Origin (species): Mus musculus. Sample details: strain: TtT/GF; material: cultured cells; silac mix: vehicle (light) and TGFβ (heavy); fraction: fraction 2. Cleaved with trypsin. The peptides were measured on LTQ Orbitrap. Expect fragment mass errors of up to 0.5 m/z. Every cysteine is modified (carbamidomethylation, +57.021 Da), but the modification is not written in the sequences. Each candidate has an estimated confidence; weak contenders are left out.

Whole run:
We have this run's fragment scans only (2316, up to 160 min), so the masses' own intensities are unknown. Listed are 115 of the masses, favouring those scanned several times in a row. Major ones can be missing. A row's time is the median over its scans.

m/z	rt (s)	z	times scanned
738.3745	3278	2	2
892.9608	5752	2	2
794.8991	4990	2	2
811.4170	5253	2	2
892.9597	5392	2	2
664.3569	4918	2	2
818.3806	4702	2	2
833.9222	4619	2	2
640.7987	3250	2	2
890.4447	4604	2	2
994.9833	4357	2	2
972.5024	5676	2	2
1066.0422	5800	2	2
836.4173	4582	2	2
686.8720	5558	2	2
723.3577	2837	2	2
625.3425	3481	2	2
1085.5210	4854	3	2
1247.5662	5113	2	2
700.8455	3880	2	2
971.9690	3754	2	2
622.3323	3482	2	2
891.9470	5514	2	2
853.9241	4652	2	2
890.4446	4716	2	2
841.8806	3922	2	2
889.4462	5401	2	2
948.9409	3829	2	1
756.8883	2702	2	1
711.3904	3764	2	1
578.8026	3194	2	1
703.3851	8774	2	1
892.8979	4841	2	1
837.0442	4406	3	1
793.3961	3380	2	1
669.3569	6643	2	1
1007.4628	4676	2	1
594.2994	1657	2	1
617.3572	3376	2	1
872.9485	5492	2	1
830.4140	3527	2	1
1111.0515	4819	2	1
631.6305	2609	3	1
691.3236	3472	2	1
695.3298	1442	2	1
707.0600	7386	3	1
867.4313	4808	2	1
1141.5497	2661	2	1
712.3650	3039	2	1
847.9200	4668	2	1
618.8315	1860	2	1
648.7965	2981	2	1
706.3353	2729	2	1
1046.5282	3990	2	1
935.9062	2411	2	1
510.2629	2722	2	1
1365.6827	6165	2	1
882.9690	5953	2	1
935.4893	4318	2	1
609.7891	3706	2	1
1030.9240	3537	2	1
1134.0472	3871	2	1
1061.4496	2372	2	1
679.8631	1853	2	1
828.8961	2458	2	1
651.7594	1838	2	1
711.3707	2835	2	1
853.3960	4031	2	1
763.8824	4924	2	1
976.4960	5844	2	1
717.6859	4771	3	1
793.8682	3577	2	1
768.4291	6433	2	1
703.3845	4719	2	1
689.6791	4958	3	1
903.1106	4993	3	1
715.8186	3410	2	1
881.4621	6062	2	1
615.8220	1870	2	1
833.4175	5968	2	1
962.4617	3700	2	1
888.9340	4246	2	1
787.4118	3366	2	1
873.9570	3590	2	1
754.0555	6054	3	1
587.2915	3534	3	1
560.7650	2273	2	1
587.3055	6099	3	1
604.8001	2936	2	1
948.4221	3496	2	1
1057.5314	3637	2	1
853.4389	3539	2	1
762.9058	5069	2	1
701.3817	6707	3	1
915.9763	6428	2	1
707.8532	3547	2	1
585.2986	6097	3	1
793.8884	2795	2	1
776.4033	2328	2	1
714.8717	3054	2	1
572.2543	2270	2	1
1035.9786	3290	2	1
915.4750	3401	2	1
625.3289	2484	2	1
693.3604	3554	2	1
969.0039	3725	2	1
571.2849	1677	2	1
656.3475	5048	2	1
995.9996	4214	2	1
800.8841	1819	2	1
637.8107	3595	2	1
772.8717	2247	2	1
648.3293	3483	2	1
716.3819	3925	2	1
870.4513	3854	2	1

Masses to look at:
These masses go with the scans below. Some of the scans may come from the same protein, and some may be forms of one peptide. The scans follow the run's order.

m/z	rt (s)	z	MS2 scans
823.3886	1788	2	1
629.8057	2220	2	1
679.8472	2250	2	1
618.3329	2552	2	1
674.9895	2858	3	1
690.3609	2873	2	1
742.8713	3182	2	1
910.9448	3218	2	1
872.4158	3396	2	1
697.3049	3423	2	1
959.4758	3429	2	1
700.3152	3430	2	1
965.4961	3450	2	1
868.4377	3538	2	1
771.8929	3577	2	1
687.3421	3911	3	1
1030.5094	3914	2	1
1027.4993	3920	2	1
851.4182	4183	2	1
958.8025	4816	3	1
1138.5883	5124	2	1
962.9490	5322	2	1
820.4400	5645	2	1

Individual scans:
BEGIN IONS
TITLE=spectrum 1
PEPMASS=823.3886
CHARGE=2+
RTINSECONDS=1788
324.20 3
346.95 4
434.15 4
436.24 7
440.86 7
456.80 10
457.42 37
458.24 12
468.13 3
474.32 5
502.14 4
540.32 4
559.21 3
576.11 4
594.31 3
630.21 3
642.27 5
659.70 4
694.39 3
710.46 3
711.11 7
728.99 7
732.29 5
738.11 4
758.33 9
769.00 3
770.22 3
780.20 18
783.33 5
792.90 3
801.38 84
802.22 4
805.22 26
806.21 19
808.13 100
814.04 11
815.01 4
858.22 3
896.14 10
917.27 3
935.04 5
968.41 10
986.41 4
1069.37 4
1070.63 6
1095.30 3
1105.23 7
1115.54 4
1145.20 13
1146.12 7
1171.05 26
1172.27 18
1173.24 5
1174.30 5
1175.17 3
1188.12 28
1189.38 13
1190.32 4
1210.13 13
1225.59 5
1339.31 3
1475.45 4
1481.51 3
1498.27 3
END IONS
Ranked matches:
1. AVDTSGEQFTSSPGEK[Label:13C(6)] 99%
Protein: Protein O-glucosyltransferase 2 (Poglut2, Q9JHP7)
Marked peaks: 1210.13 -> b12 | 814.04 -> precursor-18^2 | 968.41 -> y9-18 | 1105.23 -> b11-18 | 711.11 -> y7 | 935.04 -> b9 | 986.41 -> y9 | 738.11 -> y14^2 | 630.21 -> y12^2 | 858.22 -> y8 | 1095.30 -> a11 | 917.27 -> b9-18

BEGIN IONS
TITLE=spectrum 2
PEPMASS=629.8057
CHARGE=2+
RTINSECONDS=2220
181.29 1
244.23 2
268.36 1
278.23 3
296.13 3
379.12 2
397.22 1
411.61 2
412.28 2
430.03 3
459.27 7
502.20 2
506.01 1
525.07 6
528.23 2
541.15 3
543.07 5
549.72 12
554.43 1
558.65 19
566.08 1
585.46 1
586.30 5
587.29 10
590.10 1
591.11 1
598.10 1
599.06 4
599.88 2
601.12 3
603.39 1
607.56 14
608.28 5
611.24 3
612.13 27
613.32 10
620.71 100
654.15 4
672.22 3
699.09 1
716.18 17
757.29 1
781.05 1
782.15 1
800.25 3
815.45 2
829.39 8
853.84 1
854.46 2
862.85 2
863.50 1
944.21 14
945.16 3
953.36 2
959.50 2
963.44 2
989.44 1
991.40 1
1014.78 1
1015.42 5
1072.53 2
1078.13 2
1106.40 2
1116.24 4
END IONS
Ranked matches:
1. AATADLEQYDR[Label:13C(6)] 99%
Protein: Nucleobindin-2 (Nucb2, P81117)
Marked peaks: 620.71 -> precursor-18^2 | 558.65 -> y9^2 | 716.18 -> y5 | 944.21 -> y7 | 549.72 -> y9-18^2 | 587.29 -> y4 | 829.39 -> y6 | 459.27 -> y3 | 525.07 -> b6-18 | 1015.42 -> y8 | 543.07 -> b6 | 654.15 -> b7-18 | 800.25 -> b8 | 945.16 -> y7 M+1 | 296.13 -> y2 | 672.22 -> b7 | 430.03 -> b5

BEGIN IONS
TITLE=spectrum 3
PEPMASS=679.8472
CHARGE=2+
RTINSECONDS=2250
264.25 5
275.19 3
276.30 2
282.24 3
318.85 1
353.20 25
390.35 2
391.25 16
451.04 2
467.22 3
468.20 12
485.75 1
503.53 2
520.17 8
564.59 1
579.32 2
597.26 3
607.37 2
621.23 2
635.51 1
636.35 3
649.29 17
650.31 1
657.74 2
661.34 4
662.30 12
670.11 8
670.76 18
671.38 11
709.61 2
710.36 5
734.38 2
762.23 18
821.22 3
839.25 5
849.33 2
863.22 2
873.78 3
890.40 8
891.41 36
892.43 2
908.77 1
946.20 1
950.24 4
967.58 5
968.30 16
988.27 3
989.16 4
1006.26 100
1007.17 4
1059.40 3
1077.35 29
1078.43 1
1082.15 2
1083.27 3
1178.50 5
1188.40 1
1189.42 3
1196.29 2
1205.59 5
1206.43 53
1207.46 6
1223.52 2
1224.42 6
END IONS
Ranked matches:
1. R[Label:13C(6)]LDEELEDAEK[Label:13C(6)] 99%
Protein: 26S proteasome non-ATPase regulatory subunit 6 (Psmd6, Q99JI4)
Marked peaks: 1006.26 -> b8 | 1206.43 -> b10 | 891.41 -> b7 | 1077.35 -> b9 | 353.20 -> y3 | 762.23 -> b6 | 670.76 -> precursor-18^2 | 649.29 -> b5 | 391.25 -> b3 | 968.30 -> y8 | 468.20 -> y4 | 520.17 -> b4 | 1207.46 -> b10 M+1 | 839.25 -> y7 | 710.36 -> y6 | 1007.17 -> b8 M+1 | 950.24 -> y8-18 | 1059.40 -> b9-18 | 1083.27 -> y9 | 988.27 -> b8-18 | 1189.42 -> b10-17 | 821.22 -> y7-18 | 282.24 -> y2 | 597.26 -> y5 | 892.43 -> b7 M+1 | 650.31 -> b5 M+1 | 1078.43 -> b9 M+1

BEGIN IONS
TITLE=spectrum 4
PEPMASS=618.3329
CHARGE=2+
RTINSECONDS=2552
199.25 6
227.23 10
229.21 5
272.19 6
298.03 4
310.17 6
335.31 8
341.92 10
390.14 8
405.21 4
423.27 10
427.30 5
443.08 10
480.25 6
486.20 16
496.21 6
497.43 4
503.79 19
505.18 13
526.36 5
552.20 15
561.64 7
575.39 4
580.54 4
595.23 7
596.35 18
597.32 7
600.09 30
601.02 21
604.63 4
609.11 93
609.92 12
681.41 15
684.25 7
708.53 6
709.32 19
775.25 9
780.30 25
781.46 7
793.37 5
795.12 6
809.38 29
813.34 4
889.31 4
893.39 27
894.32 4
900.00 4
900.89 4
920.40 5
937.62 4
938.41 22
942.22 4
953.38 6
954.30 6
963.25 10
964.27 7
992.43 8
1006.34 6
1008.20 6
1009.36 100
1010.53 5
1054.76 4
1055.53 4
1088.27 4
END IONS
Ranked matches:
1. LLAEQEELER[Label:13C(6)] 99%
Protein: Switch-associated protein 70 (Swap70, Q6A028)
Marked peaks: 1009.36 -> y8 | 609.11 -> precursor-18^2 | 809.38 -> y6 | 938.41 -> y7 | 552.20 -> y4 | 681.41 -> y5 | 505.18 -> y8^2 | 227.23 -> b2 | 423.27 -> y3 | 992.43 -> y8-17 | 684.25 -> b6 | 199.25 -> a2 | 310.17 -> y2 | 1010.53 -> y8 M+1 | 920.40 -> y7-18 | 427.30 -> b4 | 1055.53 -> b9 | 813.34 -> b7 | 298.03 -> b3

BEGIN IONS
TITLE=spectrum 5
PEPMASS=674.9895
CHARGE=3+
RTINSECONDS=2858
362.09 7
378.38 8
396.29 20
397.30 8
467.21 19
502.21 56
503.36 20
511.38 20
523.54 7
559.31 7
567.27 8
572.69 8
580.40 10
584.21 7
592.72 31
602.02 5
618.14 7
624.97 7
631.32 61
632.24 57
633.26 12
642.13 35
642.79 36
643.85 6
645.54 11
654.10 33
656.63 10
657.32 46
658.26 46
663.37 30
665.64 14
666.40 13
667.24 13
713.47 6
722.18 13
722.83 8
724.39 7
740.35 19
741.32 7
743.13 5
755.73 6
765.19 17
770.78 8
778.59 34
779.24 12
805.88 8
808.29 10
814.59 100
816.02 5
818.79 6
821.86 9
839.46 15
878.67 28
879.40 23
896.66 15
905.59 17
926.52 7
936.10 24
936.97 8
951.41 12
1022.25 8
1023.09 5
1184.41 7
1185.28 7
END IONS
Ranked matches:
1. NVDK[Label:13C(6)]NDEAEYVCIAENK[Label:13C(6)] 99%
Protein: Neural cell adhesion molecule 1 (Ncam1, P13595)
Marked peaks: 814.59 -> b14^2 | 502.21 -> y8^2 or b9-18^2 | 642.79 -> b11^2 | 778.59 -> b13^2 | 592.72 -> b10^2 | 936.10 -> b16^2 | 396.29 -> y3 | 511.38 -> b9^2 | 740.35 -> y6 | 467.21 -> y4 | 905.59 -> y15^2 | 839.46 -> y7 | 722.18 -> b12^2 or y6-18 | 580.40 -> y5 | 1184.41 -> b10 | 741.32 -> y6 M+1 | 559.31 -> b5-18 | 713.47 -> b12-18^2 | 602.02 -> y10^2

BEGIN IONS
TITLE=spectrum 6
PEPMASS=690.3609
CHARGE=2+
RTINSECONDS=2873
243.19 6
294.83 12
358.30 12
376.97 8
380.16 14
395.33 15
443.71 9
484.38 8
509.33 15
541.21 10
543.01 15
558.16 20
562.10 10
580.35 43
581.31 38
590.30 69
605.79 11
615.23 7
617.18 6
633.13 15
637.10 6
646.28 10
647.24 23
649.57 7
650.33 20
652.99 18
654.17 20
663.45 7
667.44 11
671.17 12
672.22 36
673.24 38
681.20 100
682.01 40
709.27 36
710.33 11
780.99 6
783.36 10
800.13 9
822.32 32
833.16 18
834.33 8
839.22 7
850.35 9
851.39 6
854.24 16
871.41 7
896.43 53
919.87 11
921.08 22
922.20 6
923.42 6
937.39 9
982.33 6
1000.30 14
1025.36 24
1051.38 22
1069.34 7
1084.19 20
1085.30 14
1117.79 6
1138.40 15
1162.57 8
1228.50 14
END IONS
Ranked matches:
1. SLQNDLEAEQVK[Label:13C(6)] 99%
Protein: Utrophin (Utrn, E9Q6R7)
Marked peaks: 681.20 -> precursor-18^2 | 590.30 -> y10^2 | 580.35 -> y5 | 709.27 -> y6 | 822.32 -> y7 | 1051.38 -> y9 | 654.17 -> b6-17 | 558.16 -> b5 | 854.24 -> b8-17 | 509.33 -> y4 | 380.16 -> y3 | 1000.30 -> b9 | 671.17 -> b6 | 710.33 -> y6 M+1 | 783.36 -> b7-17 | 541.21 -> b5-17 | 800.13 -> b7 | 937.39 -> y8 | 1162.57 -> y10-17 | 871.41 -> b8 | 982.33 -> b9-18

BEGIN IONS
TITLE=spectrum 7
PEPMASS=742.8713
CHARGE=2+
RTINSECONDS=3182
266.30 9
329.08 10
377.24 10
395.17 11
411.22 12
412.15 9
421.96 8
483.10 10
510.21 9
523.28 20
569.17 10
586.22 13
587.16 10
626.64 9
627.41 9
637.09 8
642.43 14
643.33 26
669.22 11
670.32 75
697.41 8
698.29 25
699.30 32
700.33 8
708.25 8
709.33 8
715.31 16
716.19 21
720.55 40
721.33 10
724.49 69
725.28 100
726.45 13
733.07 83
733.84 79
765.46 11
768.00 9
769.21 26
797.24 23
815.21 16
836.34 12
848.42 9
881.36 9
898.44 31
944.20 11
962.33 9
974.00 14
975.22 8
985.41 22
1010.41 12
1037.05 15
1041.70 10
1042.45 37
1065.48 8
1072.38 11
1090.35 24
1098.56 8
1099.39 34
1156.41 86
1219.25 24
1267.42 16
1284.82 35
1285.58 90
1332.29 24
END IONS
Ranked matches:
1. AQEGGGSEVFQELK[Label:13C(6)] 99%
Protein: Protein FAM98A (Fam98a, Q3TJZ6)
Marked peaks: 1285.58 -> y12 | 1156.41 -> y11 | 670.32 -> y5 | 1042.45 -> y9 | 1099.39 -> y10 | 898.44 -> y7 | 643.33 -> y12^2 | 769.21 -> y6 | 698.29 -> b8-18 or y13-18^2 | 1332.29 -> b13 | 1090.35 -> b11 | 1219.25 -> b12 | 797.24 -> b9-18 | 985.41 -> y8 | 716.19 -> b8 | 523.28 -> y4 | 1267.42 -> y12-18 | 815.21 -> b9 | 1072.38 -> b11-18 | 944.20 -> b10-18 | 395.17 -> y3 | 569.17 -> b7-18 | 329.08 -> b3 | 483.10 -> b6-17 | 881.36 -> y7-17 | 266.30 -> y2 | 962.33 -> b10

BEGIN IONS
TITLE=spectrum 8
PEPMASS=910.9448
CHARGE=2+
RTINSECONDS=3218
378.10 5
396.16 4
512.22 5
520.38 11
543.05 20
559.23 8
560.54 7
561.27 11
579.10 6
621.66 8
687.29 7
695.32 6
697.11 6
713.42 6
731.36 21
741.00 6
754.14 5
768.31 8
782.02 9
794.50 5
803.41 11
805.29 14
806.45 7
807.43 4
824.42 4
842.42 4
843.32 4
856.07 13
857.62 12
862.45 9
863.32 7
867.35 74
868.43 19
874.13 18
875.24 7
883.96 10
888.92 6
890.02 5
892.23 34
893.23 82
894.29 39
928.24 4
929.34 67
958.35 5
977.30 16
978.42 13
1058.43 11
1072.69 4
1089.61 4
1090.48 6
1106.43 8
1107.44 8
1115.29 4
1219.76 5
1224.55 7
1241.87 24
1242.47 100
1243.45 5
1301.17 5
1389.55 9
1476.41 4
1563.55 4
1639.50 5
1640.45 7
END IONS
Ranked matches:
1. EQSSFPSEPTPNPELR[Label:13C(6)] 99%
Protein: Cdc42 effector protein 1 (Cdc42ep1, Q91W92)
Marked peaks: 1242.47 -> y11 | 929.34 -> y8 | 892.23 -> b8 | 731.36 -> y6 | 874.13 -> b8-18 | 520.38 -> y4 | 1058.43 -> y9 | 1389.55 -> y12 | 621.66 -> y11^2 | 1224.55 -> y11-18 | 579.10 -> b5 | 695.32 -> y12^2 | 713.42 -> y6-18 | 1090.48 -> b10 | 1243.45 -> y11 M+1 | 1563.55 -> y14

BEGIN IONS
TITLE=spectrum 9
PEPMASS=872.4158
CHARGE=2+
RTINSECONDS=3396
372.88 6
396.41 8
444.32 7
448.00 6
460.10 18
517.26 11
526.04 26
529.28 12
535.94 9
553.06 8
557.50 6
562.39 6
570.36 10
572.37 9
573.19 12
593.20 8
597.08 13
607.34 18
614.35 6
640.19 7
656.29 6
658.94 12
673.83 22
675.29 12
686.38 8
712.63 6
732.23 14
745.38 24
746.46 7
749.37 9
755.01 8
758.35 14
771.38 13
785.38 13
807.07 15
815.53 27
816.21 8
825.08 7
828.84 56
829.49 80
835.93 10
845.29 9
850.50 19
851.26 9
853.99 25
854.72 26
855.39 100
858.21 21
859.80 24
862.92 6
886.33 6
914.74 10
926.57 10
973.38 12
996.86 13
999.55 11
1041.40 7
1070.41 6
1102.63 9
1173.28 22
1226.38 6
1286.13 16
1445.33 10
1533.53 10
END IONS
Ranked matches:
1. LPACEAEDLATYEQK[Label:13C(6)] 99%
Protein: Small ribosomal subunit protein mS27 (Mrps27, Q8BK72)
Marked peaks: 745.38 -> y6 | 1173.28 -> y10 | 858.21 -> y7 or a8 | 771.38 -> b7 | 573.19 -> y4 | 973.38 -> y8 | 999.55 -> b9 | 1533.53 -> y13 | 1102.63 -> y9 | 553.06 -> b5-18 | 746.46 -> y6 M+1 | 886.33 -> b8 | 656.29 -> y5-18 | 1070.41 -> b10 | 614.35 -> a6

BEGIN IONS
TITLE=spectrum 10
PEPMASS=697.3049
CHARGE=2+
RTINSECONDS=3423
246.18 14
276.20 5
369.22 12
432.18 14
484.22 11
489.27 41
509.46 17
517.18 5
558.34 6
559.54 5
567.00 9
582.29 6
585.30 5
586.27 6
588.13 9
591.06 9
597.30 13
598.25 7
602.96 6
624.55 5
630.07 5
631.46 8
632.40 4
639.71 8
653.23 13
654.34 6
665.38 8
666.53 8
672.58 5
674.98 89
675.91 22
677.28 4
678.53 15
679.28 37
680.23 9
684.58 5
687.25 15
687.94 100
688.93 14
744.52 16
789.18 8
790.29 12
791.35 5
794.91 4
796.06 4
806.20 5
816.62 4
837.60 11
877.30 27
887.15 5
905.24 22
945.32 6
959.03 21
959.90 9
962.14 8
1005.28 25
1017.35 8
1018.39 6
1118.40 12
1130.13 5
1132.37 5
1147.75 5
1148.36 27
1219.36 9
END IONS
Ranked matches:
1. DCIQCEVGWAR 99%
Protein: Protein disulfide isomerase Creld2 (Creld2, Q9CYA0)
Marked peaks: 687.94 -> precursor-18^2 | 489.27 -> y4 | 877.30 -> y7 | 1148.36 -> b9 | 1005.28 -> y8 | 905.24 -> b7 | 246.18 -> y2 | 432.18 -> y3 | 1118.40 -> y9 | 588.13 -> y5 | 1219.36 -> b10 | 789.18 -> b6-17 | 639.71 -> y10^2 | 945.32 -> b8-17 | 806.20 -> b6 | 517.18 -> b4 | 677.28 -> b5

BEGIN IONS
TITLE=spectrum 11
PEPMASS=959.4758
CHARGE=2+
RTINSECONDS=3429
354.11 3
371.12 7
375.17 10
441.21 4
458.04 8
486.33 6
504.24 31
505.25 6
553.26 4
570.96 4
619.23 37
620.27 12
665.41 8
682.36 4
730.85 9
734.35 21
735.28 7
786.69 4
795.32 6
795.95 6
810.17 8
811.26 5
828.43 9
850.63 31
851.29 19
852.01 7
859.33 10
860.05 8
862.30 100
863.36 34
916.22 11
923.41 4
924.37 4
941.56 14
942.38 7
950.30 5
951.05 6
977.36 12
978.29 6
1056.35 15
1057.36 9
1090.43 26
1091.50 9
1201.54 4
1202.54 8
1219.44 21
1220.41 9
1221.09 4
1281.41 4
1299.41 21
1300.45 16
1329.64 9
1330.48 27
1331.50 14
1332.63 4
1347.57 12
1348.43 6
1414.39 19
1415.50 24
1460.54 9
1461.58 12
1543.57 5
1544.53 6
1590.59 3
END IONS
Ranked matches:
1. SIQEIQELDKDDESLR 99%
Protein: Rho GDP-dissociation inhibitor 1 (Arhgdia, Q99PT1)
Marked peaks: 862.30 -> y7 | 619.23 -> y5 | 863.36 -> y7 M+1 | 504.24 -> y4 | 1330.48 -> y11-17 | 1090.43 -> y9 | 734.35 -> y6 | 1299.41 -> b11 | 1219.44 -> y10 | 1300.45 -> b11 M+1 | 1056.35 -> b9 | 1331.50 -> y11-17 M+1 | 941.56 -> b8 | 977.36 -> y8 | 1347.57 -> y11 | 620.27 -> y5 M+1 | 916.22 -> y15^2 | 859.33 -> y14^2 | 375.17 -> y3 | 1091.50 -> y9 M+1 | 1220.41 -> y10 M+1 | 730.85 -> y12^2 | 1057.36 -> b9 M+1 | 1460.54 -> y12 | 1329.64 -> y11-18 | 828.43 -> b7 | 458.04 -> b4 | 810.17 -> b7-18 | 1202.54 -> y10-17 | 735.28 -> y6 M+1 | 942.38 -> b8 M+1 | 486.33 -> y4-18 | 795.32 -> y13^2 | 1348.43 -> y11 M+1 | 978.29 -> y8 M+1 | 505.25 -> y4 M+1 | 1544.53 -> b13 M+1 | 950.30 -> precursor-18^2 | 1543.57 -> b13 | 1201.54 -> y10-18 | 1281.41 -> b11-18 | 923.41 -> b8-18 | 441.21 -> b4-17 | 553.26 -> b5-18 | 682.36 -> b6-17

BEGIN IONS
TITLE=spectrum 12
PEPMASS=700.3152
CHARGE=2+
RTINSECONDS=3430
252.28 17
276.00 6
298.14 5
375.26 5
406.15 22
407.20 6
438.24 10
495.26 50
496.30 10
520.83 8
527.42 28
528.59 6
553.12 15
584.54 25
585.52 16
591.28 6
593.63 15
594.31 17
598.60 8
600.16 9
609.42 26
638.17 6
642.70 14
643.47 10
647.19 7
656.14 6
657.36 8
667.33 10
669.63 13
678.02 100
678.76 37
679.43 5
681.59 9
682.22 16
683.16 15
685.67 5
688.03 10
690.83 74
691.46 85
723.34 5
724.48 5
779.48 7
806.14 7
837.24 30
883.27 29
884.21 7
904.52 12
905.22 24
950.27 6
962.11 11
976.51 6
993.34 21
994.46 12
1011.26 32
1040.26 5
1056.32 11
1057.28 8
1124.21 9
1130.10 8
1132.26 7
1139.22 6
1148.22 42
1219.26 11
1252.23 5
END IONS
Against scan 10, the neutral mass is about 6.02 Da heavier. Shared peaks include scan 10's b6, b7, b9 and b10. Shifted by that mass: scan 10's y2 to 252.28, y3 to 438.24, y4 to 495.26, y5 to 594.31, y7 to 883.27.
Ranked matches:
1. DCIQCEVGWAR[Label:13C(6)] 99%
Protein: Protein disulfide isomerase Creld2 (Creld2, Q9CYA0)
Marked peaks: 691.46 -> precursor-18^2 | 495.26 -> y4 | 1148.22 -> b9 | 1011.26 -> y8 | 883.27 -> y7 | 905.22 -> b7 | 993.34 -> y8-18 | 252.28 -> y2 | 594.31 -> y5 | 642.70 -> y10^2 | 994.46 -> y8-18 M+1 | 962.11 -> b8 | 1219.26 -> b10 | 496.30 -> y4 M+1 | 438.24 -> y3 | 1124.21 -> y9 | 884.21 -> y7 M+1 | 806.14 -> b6 | 276.00 -> b2 | 723.34 -> y6

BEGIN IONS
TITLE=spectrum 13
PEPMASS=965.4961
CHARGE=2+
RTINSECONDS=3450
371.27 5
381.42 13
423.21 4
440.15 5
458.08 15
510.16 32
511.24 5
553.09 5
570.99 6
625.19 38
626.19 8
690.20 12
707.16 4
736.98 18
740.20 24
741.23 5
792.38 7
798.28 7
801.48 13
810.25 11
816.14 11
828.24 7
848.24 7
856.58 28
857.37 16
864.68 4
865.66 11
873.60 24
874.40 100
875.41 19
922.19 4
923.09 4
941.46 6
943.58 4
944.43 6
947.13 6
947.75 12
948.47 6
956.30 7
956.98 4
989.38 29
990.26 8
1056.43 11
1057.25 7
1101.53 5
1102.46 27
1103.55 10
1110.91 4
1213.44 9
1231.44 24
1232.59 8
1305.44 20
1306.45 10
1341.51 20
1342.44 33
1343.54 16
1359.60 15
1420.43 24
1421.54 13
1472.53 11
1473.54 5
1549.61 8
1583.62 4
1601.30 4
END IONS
Relative to scan 11, the neutral mass is about 12.04 Da heavier. Recurring here: that scan's b4, b7, b8 and b9. Moved by the same mass: that scan's y7 to 874.40, y8 to 989.38, y9 to 1102.46, y10 to 1231.44, y11 to 1359.60.
Ranked matches:
1. SIQEIQELDK[Label:13C(6)]DDESLR[Label:13C(6)] 99%
Protein: Rho GDP-dissociation inhibitor 1 (Arhgdia, Q99PT1)
Marked peaks: 874.40 -> y7 | 625.19 -> y5 | 1342.44 -> y11-17 | 510.16 -> y4 | 989.38 -> y8 | 1102.46 -> y9 | 1420.43 -> b12 | 1231.44 -> y10 | 740.20 -> y6 | 1341.51 -> y11-18 | 1305.44 -> b11 | 875.41 -> y7 M+1 | 736.98 -> y12^2 | 1343.54 -> y11-17 M+1 | 458.08 -> b4 | 1359.60 -> y11 | 1421.54 -> b12 M+1 | 801.48 -> y13^2 | 1056.43 -> b9 | 1472.53 -> y12 | 810.25 -> b7-18 | 865.66 -> y14^2 | 1103.55 -> y9 M+1 | 1306.45 -> b11 M+1 | 1213.44 -> y10-18 | 990.26 -> y8 M+1 | 626.19 -> y5 M+1 | 1232.59 -> y10 M+1 | 1549.61 -> b13 | 1057.25 -> b9 M+1 | 956.30 -> precursor-18^2 | 828.24 -> b7 | 792.38 -> y13-18^2 | 941.46 -> b8 | 440.15 -> b4-18 | 553.09 -> b5-18 | 511.24 -> y4 M+1 | 1473.54 -> y12 M+1 | 741.23 -> y6 M+1 | 1583.62 -> y13-18

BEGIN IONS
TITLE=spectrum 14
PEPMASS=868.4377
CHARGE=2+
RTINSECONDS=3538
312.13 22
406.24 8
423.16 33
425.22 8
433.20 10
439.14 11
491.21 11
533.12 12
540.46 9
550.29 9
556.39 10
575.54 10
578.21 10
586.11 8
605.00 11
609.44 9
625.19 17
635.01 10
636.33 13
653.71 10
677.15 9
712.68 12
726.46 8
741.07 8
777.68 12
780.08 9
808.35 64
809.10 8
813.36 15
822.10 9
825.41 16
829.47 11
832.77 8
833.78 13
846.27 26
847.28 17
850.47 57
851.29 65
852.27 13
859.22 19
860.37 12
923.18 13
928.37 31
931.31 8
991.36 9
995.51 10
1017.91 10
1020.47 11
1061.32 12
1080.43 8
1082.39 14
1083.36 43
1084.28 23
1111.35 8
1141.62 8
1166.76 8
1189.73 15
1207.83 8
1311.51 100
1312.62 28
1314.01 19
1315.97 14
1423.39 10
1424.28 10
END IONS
Ranked matches:
1. TPLIDLCDGQAEQAAK[Label:13C(6)] 90%
Protein: Constitutive coactivator of PPAR-gamma-like protein 1 (FAM120A, Q6A0A9)
Marked peaks: 1311.51 -> y12 | 808.35 -> y8 | 1083.36 -> y10 | 423.16 -> y4 | 928.37 -> b8 | 1312.62 -> y12 M+1 | 1084.28 -> y10 M+1 | 312.13 -> b3 | 859.22 -> precursor-18^2 | 813.36 -> b7 | 712.68 -> y13^2 | 425.22 -> b4 | 406.24 -> y4-17

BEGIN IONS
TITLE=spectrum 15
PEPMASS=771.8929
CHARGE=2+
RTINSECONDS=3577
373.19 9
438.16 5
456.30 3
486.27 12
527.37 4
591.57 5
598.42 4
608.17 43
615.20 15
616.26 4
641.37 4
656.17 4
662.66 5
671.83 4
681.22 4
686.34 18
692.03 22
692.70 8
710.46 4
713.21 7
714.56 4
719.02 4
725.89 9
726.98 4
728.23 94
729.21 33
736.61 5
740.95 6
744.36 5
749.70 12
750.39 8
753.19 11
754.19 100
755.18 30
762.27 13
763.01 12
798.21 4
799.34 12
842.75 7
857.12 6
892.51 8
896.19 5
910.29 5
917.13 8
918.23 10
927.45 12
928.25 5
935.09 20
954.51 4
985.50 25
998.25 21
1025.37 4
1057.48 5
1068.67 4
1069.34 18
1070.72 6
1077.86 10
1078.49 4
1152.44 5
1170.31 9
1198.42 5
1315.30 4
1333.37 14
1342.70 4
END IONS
Ranked matches:
1. AEGSEAAQLAEIYGK[Label:13C(6)] 99%
Protein: ATP-binding cassette sub-family F member 3 (Abcf3, Q8K268)
Marked peaks: 998.25 -> y9 | 1069.34 -> y10 | 686.34 -> y6 | 615.20 -> y5 | 1333.37 -> b13 | 799.34 -> y7 | 763.01 -> precursor-18^2 | 927.45 -> y8 | 486.27 -> y4 | 373.19 -> y3 | 1170.31 -> b12 | 857.12 -> b9 | 1198.42 -> y11 | 744.36 -> b8 | 1152.44 -> b12-18 | 1057.48 -> b11 | 671.83 -> y13^2 | 1342.70 -> y13

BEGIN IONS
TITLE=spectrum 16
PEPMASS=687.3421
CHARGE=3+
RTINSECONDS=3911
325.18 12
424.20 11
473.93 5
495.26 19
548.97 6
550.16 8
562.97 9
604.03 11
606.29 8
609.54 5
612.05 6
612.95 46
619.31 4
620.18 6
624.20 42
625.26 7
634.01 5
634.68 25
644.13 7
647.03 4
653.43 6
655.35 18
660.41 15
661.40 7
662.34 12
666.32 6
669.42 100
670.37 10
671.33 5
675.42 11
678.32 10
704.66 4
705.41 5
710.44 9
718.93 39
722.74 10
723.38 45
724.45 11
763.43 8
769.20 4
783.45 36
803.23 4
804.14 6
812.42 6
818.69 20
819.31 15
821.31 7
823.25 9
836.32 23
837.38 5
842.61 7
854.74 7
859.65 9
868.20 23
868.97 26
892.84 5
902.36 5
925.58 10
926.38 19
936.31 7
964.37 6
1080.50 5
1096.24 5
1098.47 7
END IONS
Ranked matches:
1. ALHEQEIDCQLVEAVDGK[Label:13C(6)] 99%
Protein: Procollagen galactosyltransferase 1 (Colgalt1, Q8K297)
Marked peaks: 669.42 -> b11^2 | 612.95 -> b10^2 | 723.38 -> y7 | 624.20 -> y6 | 718.93 -> b12^2 | 783.45 -> b13^2 | 836.32 -> y8 | 868.20 -> b15^2 | 818.69 -> b14^2 | 495.26 -> y5 | 926.38 -> b16^2 | 660.41 -> b11-18^2 | 325.18 -> y3 | 424.20 -> y4 | 724.45 -> y7 M+1 | 562.97 -> y10^2 | 606.29 -> y6-18 | 625.26 -> y6 M+1 | 821.31 -> b7 | 936.31 -> b8 | 837.38 -> y8 M+1 | 705.41 -> y7-18

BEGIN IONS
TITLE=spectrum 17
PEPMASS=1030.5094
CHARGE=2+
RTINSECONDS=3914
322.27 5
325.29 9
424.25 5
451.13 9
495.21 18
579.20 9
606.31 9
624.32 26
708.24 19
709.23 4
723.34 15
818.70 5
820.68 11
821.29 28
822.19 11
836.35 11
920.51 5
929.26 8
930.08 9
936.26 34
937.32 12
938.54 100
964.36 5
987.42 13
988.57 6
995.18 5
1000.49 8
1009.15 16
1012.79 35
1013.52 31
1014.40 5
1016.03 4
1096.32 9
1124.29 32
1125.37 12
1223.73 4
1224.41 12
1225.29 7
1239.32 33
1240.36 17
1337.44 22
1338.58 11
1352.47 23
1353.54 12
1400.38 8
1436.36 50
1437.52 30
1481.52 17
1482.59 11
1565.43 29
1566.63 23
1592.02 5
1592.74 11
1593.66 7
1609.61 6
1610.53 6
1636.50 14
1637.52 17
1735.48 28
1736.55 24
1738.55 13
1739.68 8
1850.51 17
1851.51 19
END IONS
Same neutral mass as scan 16, in a different charge state and at about the same time. The peaks in common include that scan's b7, b8, b14^2, y4, y5, y6, y7 and y8.
Ranked matches:
1. ALHEQEIDCQLVEAVDGK[Label:13C(6)] 99%
Protein: Procollagen galactosyltransferase 1 (Colgalt1, Q8K297)
Marked peaks: 938.54 -> y16^2 | 1436.36 -> b12 | 936.26 -> b8 | 1239.32 -> y11 | 1124.29 -> y10 | 1437.52 -> b12 M+1 | 1565.43 -> b13 | 821.29 -> b7 | 1735.48 -> b15 | 624.32 -> y6 | 1736.55 -> b15 M+1 | 1352.47 -> y12 | 1337.44 -> b11 | 708.24 -> b6 | 1851.51 -> b16 M+1 | 495.21 -> y5 | 1481.52 -> y13 | 1850.51 -> b16 | 1240.36 -> y11 M+1 | 1637.52 -> b14 M+1 | 723.34 -> y7 | 1636.50 -> b14 | 1738.55 -> y15 | 1353.54 -> y12 M+1 | 1125.37 -> y10 M+1 | 937.32 -> b8 M+1 | 1224.41 -> b10 | 822.19 -> b7 M+1 | 1338.58 -> b11 M+1 | 1482.59 -> y13 M+1 | 836.35 -> y8 | 579.20 -> b5 | 1096.32 -> b9 | 451.13 -> b4 | 929.26 -> y16-18^2 | 1739.68 -> y15 M+1 | 1225.29 -> b10 M+1 | 1609.61 -> y14 | 1610.53 -> y14 M+1 | 964.36 -> y9 | 424.25 -> y4 | 995.18 -> y17^2 | 818.70 -> b14^2 | 709.23 -> b6 M+1

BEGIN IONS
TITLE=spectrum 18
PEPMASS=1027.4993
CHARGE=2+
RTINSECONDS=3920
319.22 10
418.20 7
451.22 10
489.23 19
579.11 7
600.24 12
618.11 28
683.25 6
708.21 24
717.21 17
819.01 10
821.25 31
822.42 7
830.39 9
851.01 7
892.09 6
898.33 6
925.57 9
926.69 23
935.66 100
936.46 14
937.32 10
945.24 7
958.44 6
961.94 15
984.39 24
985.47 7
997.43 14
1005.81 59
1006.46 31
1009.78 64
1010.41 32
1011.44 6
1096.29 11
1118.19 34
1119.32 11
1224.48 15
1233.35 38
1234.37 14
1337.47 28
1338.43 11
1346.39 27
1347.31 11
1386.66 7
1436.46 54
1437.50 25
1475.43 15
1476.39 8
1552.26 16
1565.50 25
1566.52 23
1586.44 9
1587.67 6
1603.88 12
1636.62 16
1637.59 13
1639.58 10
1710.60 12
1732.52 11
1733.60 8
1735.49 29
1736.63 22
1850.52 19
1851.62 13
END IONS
Relative to scan 17, the neutral mass is about 6.02 Da lighter. The peaks in common include scan 17's b9, b10, b11, b12, b13, b14, b15 and b16. Shifted by that mass: scan 17's y4 to 418.20, y5 to 489.23, y6 to 618.11, y7 to 717.21, y8 to 830.39.
Ranked matches:
1. ALHEQEIDCQLVEAVDGK 99%
Protein: Procollagen galactosyltransferase 1 (Colgalt1, Q8K297)
Marked peaks: 935.66 -> y16^2 | 1436.46 -> b12 | 1233.35 -> y11 | 1118.19 -> y10 | 821.25 -> b7 | 1735.49 -> b15 | 618.11 -> y6 | 1337.47 -> b11 | 1346.39 -> y12 | 1437.50 -> b12 M+1 | 1565.50 -> b13 | 708.21 -> b6 | 1566.52 -> b13 M+1 | 1736.63 -> b15 M+1 | 1850.52 -> b16 | 489.23 -> y5 | 717.21 -> y7 | 1636.62 -> b14 | 1224.48 -> b10 | 1475.43 -> y13 | 1234.37 -> y11 M+1 | 1637.59 -> b14 M+1 | 1851.62 -> b16 M+1 | 600.24 -> y6-18 | 1338.43 -> b11 M+1 | 1119.32 -> y10 M+1 | 1347.31 -> y12 M+1 | 1096.29 -> b9 | 1732.52 -> y15 | 451.22 -> b4 | 830.39 -> y8 | 1733.60 -> y15 M+1 | 1476.39 -> y13 M+1 | 579.11 -> b5 | 418.20 -> y4 | 822.42 -> b7 M+1 | 945.24 -> b17-18^2 | 958.44 -> y9

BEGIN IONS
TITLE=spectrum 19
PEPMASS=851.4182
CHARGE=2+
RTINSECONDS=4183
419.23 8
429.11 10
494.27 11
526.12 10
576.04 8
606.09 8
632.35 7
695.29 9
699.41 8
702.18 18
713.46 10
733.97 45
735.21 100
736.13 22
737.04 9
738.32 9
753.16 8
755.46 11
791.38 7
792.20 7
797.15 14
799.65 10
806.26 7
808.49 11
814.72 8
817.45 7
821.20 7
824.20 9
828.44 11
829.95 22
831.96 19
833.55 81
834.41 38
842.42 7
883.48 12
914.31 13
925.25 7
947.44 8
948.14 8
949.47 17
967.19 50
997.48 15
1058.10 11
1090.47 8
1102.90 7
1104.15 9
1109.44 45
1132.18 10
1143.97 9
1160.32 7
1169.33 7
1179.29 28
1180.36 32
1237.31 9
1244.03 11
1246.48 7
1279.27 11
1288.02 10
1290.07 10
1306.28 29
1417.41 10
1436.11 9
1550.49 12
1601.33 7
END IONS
Ranked matches:
1. FFQVACDVPELQDK[Label:13C(6)] 99%
Protein: Ras GTPase-activating-like protein IQGAP1 (Iqgap1, Q9JKF1)
Marked peaks: 735.21 -> y6 | 967.19 -> b8 | 1109.44 -> y9 | 1180.36 -> y10 | 1306.28 -> b11 | 949.47 -> y8 | 1279.27 -> y11 | 1417.41 -> b12-17 | 576.04 -> b5-17 | 753.16 -> b6 | 817.45 -> y7-17 | 842.42 -> precursor-18^2

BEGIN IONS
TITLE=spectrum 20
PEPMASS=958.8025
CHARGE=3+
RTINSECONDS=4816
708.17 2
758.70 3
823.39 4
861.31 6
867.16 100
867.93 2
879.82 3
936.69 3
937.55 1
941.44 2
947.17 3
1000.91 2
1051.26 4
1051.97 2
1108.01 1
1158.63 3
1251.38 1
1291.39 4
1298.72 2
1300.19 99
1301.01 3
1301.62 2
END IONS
Ranked matches:
1. FQPGETLTEILETPATNEQEAEHQR[Label:13C(6)] 90%
Protein: Ras GTPase-activating-like protein IQGAP1 (Iqgap1, Q9JKF1)
Marked peaks: 867.16 -> y23^3 | 1300.19 -> y23^2 | 823.39 -> y14^2 | 1158.63 -> y20^2 | 879.82 -> y15^2 | 936.69 -> y16^2

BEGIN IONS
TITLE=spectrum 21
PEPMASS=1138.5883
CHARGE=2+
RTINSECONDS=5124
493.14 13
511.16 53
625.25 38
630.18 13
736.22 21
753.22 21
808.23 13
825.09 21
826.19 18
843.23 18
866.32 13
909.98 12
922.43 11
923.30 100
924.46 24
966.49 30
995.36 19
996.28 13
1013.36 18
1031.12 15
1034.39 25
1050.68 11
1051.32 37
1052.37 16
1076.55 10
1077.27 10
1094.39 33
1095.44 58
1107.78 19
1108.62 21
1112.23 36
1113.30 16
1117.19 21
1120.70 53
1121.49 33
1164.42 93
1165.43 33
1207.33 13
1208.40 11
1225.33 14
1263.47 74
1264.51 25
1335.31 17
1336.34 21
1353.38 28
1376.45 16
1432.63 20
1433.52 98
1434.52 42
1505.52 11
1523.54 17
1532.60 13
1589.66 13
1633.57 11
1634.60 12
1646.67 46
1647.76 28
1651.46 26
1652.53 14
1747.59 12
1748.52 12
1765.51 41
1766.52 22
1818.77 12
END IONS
Ranked matches:
1. TNELGDGGVGLVLQGLQNPTCK[Label:13C(6)] 99%
Protein: Ribonuclease inhibitor (Rnh1, Q91VI7)
Marked peaks: 923.30 -> y8 | 1433.52 -> y13 | 1164.42 -> y10 | 1263.47 -> y11 | 511.16 -> y4 | 1646.67 -> y16 | 1434.52 -> y13 M+1 | 1765.51 -> b18 | 625.25 -> y5 | 1051.32 -> y9 | 1112.23 -> b12 | 1094.39 -> b12-18 | 1165.43 -> y10 M+1 | 966.49 -> y19^2 | 1353.38 -> b14 | 1647.76 -> y16 M+1 | 1034.39 -> y9-17 | 1264.51 -> y11 M+1 | 924.46 -> y8 M+1 | 1766.52 -> b18 M+1 | 736.22 -> y6-17 | 1336.34 -> b14-17 | 753.22 -> y6 | 825.09 -> b9-18 | 995.36 -> b11-18 | 843.23 -> b9 | 1013.36 -> b11 | 1523.54 -> b16 | 1052.37 -> y9 M+1 | 1376.45 -> y12 | 1113.30 -> b12 M+1 | 1031.12 -> y20^2 | 1225.33 -> b13 | 1532.60 -> y14 | 1589.66 -> y15 | 630.18 -> b6 | 493.14 -> y4-18 | 1207.33 -> b13-18 | 866.32 -> y7 | 1747.59 -> b18-18 | 1818.77 -> y18 | 909.98 -> y18^2 | 1748.52 -> b18-18 M+1 | 1633.57 -> b17-18 | 1505.52 -> b16-18

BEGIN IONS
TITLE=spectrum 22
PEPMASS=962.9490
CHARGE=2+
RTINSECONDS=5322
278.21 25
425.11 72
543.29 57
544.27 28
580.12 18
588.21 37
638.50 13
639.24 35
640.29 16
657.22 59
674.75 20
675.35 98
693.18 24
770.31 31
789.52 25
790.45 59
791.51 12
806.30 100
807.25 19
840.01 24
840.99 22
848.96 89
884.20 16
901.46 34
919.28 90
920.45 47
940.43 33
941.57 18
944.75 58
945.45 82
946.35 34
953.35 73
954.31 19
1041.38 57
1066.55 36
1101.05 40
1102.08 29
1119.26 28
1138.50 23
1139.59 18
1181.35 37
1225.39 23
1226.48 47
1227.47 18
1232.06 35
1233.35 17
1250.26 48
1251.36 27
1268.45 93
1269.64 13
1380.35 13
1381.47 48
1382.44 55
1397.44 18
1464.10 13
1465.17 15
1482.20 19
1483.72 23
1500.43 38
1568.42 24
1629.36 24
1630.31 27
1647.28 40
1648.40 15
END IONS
Ranked matches:
1. EVQGNESDLFMSYFPR[Label:13C(6)] 99%
Protein: Macrophage-capping protein (Capg, P24452)
Marked peaks: 806.30 -> y6 | 675.35 -> y5 | 1268.45 -> y10 | 848.96 -> y14^2 | 953.35 -> y7 | 425.11 -> y3 | 657.22 -> b6 | 1250.26 -> b11 | 1500.43 -> b13 | 1181.35 -> y9 | 588.21 -> y4 | 1066.55 -> y8 | 639.24 -> b6-18 | 1119.26 -> b10 | 1251.36 -> b11 M+1 | 278.21 -> y2 | 1568.42 -> y13 | 840.01 -> y14-18^2 | 807.25 -> y6 M+1 | 1397.44 -> y11 | 1233.35 -> b11-17 | 640.29 -> b6-18 M+1 | 1269.64 -> y10 M+1

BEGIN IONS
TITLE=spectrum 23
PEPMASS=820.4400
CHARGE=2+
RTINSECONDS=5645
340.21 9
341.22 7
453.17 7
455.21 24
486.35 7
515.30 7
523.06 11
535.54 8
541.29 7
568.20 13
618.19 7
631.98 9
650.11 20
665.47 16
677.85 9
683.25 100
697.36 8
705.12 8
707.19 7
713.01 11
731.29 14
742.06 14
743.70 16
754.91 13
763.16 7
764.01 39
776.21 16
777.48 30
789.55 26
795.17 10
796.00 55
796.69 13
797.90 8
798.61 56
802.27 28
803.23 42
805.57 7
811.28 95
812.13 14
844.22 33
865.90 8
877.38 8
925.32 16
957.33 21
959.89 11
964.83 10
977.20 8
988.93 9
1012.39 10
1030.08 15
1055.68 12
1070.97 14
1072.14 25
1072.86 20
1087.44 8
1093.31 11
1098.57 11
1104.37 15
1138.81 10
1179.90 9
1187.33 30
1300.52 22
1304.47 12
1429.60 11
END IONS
Ranked matches:
1. IPELDFEIPAFSQK[Label:13C(6)] 99%
Protein: Zinc finger protein ZPR1 (Zpr1, Q62384)
Marked peaks: 683.25 -> y6 | 811.28 -> precursor-18^2 | 764.01 -> y13^2 | 844.22 -> b7 | 1187.33 -> y10 | 1300.52 -> y11 | 957.33 -> b8 | 925.32 -> y8 | 568.20 -> b5 | 754.91 -> y13-18^2 | 1429.60 -> y12 | 697.36 -> b6-18 | 453.17 -> b4 | 515.30 -> y4

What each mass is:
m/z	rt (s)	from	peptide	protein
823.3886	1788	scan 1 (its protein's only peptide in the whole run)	AVDTSGEQFTSSPGEK[Label:13C(6)]	Poglut2 (rests on one peptide)
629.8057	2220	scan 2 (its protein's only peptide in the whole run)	AATADLEQYDR[Label:13C(6)]	Nucb2 (rests on one peptide)
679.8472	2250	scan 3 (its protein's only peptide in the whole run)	R[Label:13C(6)]LDEELEDAEK[Label:13C(6)]	Psmd6 (rests on one peptide)
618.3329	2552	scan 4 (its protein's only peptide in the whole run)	LLAEQEELER[Label:13C(6)]	Swap70 (rests on one peptide)
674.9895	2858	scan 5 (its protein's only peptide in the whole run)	NVDK[Label:13C(6)]NDEAEYVCIAENK[Label:13C(6)]	Ncam1 (rests on one peptide)
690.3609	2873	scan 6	SLQNDLEAEQVK[Label:13C(6)]	Utrn
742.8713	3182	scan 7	AQEGGGSEVFQELK[Label:13C(6)]	Fam98a
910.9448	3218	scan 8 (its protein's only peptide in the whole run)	EQSSFPSEPTPNPELR[Label:13C(6)]	Cdc42ep1 (rests on one peptide)
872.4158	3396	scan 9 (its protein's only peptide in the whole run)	LPACEAEDLATYEQK[Label:13C(6)]	Mrps27 (rests on one peptide)
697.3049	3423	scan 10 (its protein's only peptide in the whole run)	DCIQCEVGWAR	Creld2 (rests on one peptide)
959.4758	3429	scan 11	SIQEIQELDKDDESLR	Arhgdia
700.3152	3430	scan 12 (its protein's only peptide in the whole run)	DCIQCEVGWAR[Label:13C(6)]	Creld2 (rests on one peptide)
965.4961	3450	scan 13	SIQEIQELDK[Label:13C(6)]DDESLR[Label:13C(6)]	Arhgdia
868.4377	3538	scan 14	TPLIDLCDGQAEQAAK[Label:13C(6)]	FAM120A
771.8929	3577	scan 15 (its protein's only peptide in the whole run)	AEGSEAAQLAEIYGK[Label:13C(6)]	Abcf3 (rests on one peptide)
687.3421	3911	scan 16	ALHEQEIDCQLVEAVDGK[Label:13C(6)]	Colgalt1
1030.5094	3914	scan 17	ALHEQEIDCQLVEAVDGK[Label:13C(6)]	Colgalt1
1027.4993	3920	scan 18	ALHEQEIDCQLVEAVDGK	Colgalt1
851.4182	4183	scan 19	FFQVACDVPELQDK[Label:13C(6)]	Iqgap1
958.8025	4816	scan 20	FQPGETLTEILETPATNEQEAEHQR[Label:13C(6)]	Iqgap1
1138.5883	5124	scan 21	TNELGDGGVGLVLQGLQNPTCK[Label:13C(6)]	Rnh1
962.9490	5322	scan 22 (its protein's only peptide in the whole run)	EVQGNESDLFMSYFPR[Label:13C(6)]	Capg (rests on one peptide)
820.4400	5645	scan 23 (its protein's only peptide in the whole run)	IPELDFEIPAFSQK[Label:13C(6)]	Zpr1 (rests on one peptide)

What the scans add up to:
- Scans 19 and 20: 2 peptides of Ras GTPase-activating-like protein IQGAP1 (Iqgap1, Q9JKF1). These scans cover residues 1265-1278 and 1398-1422 of its 1657 residues.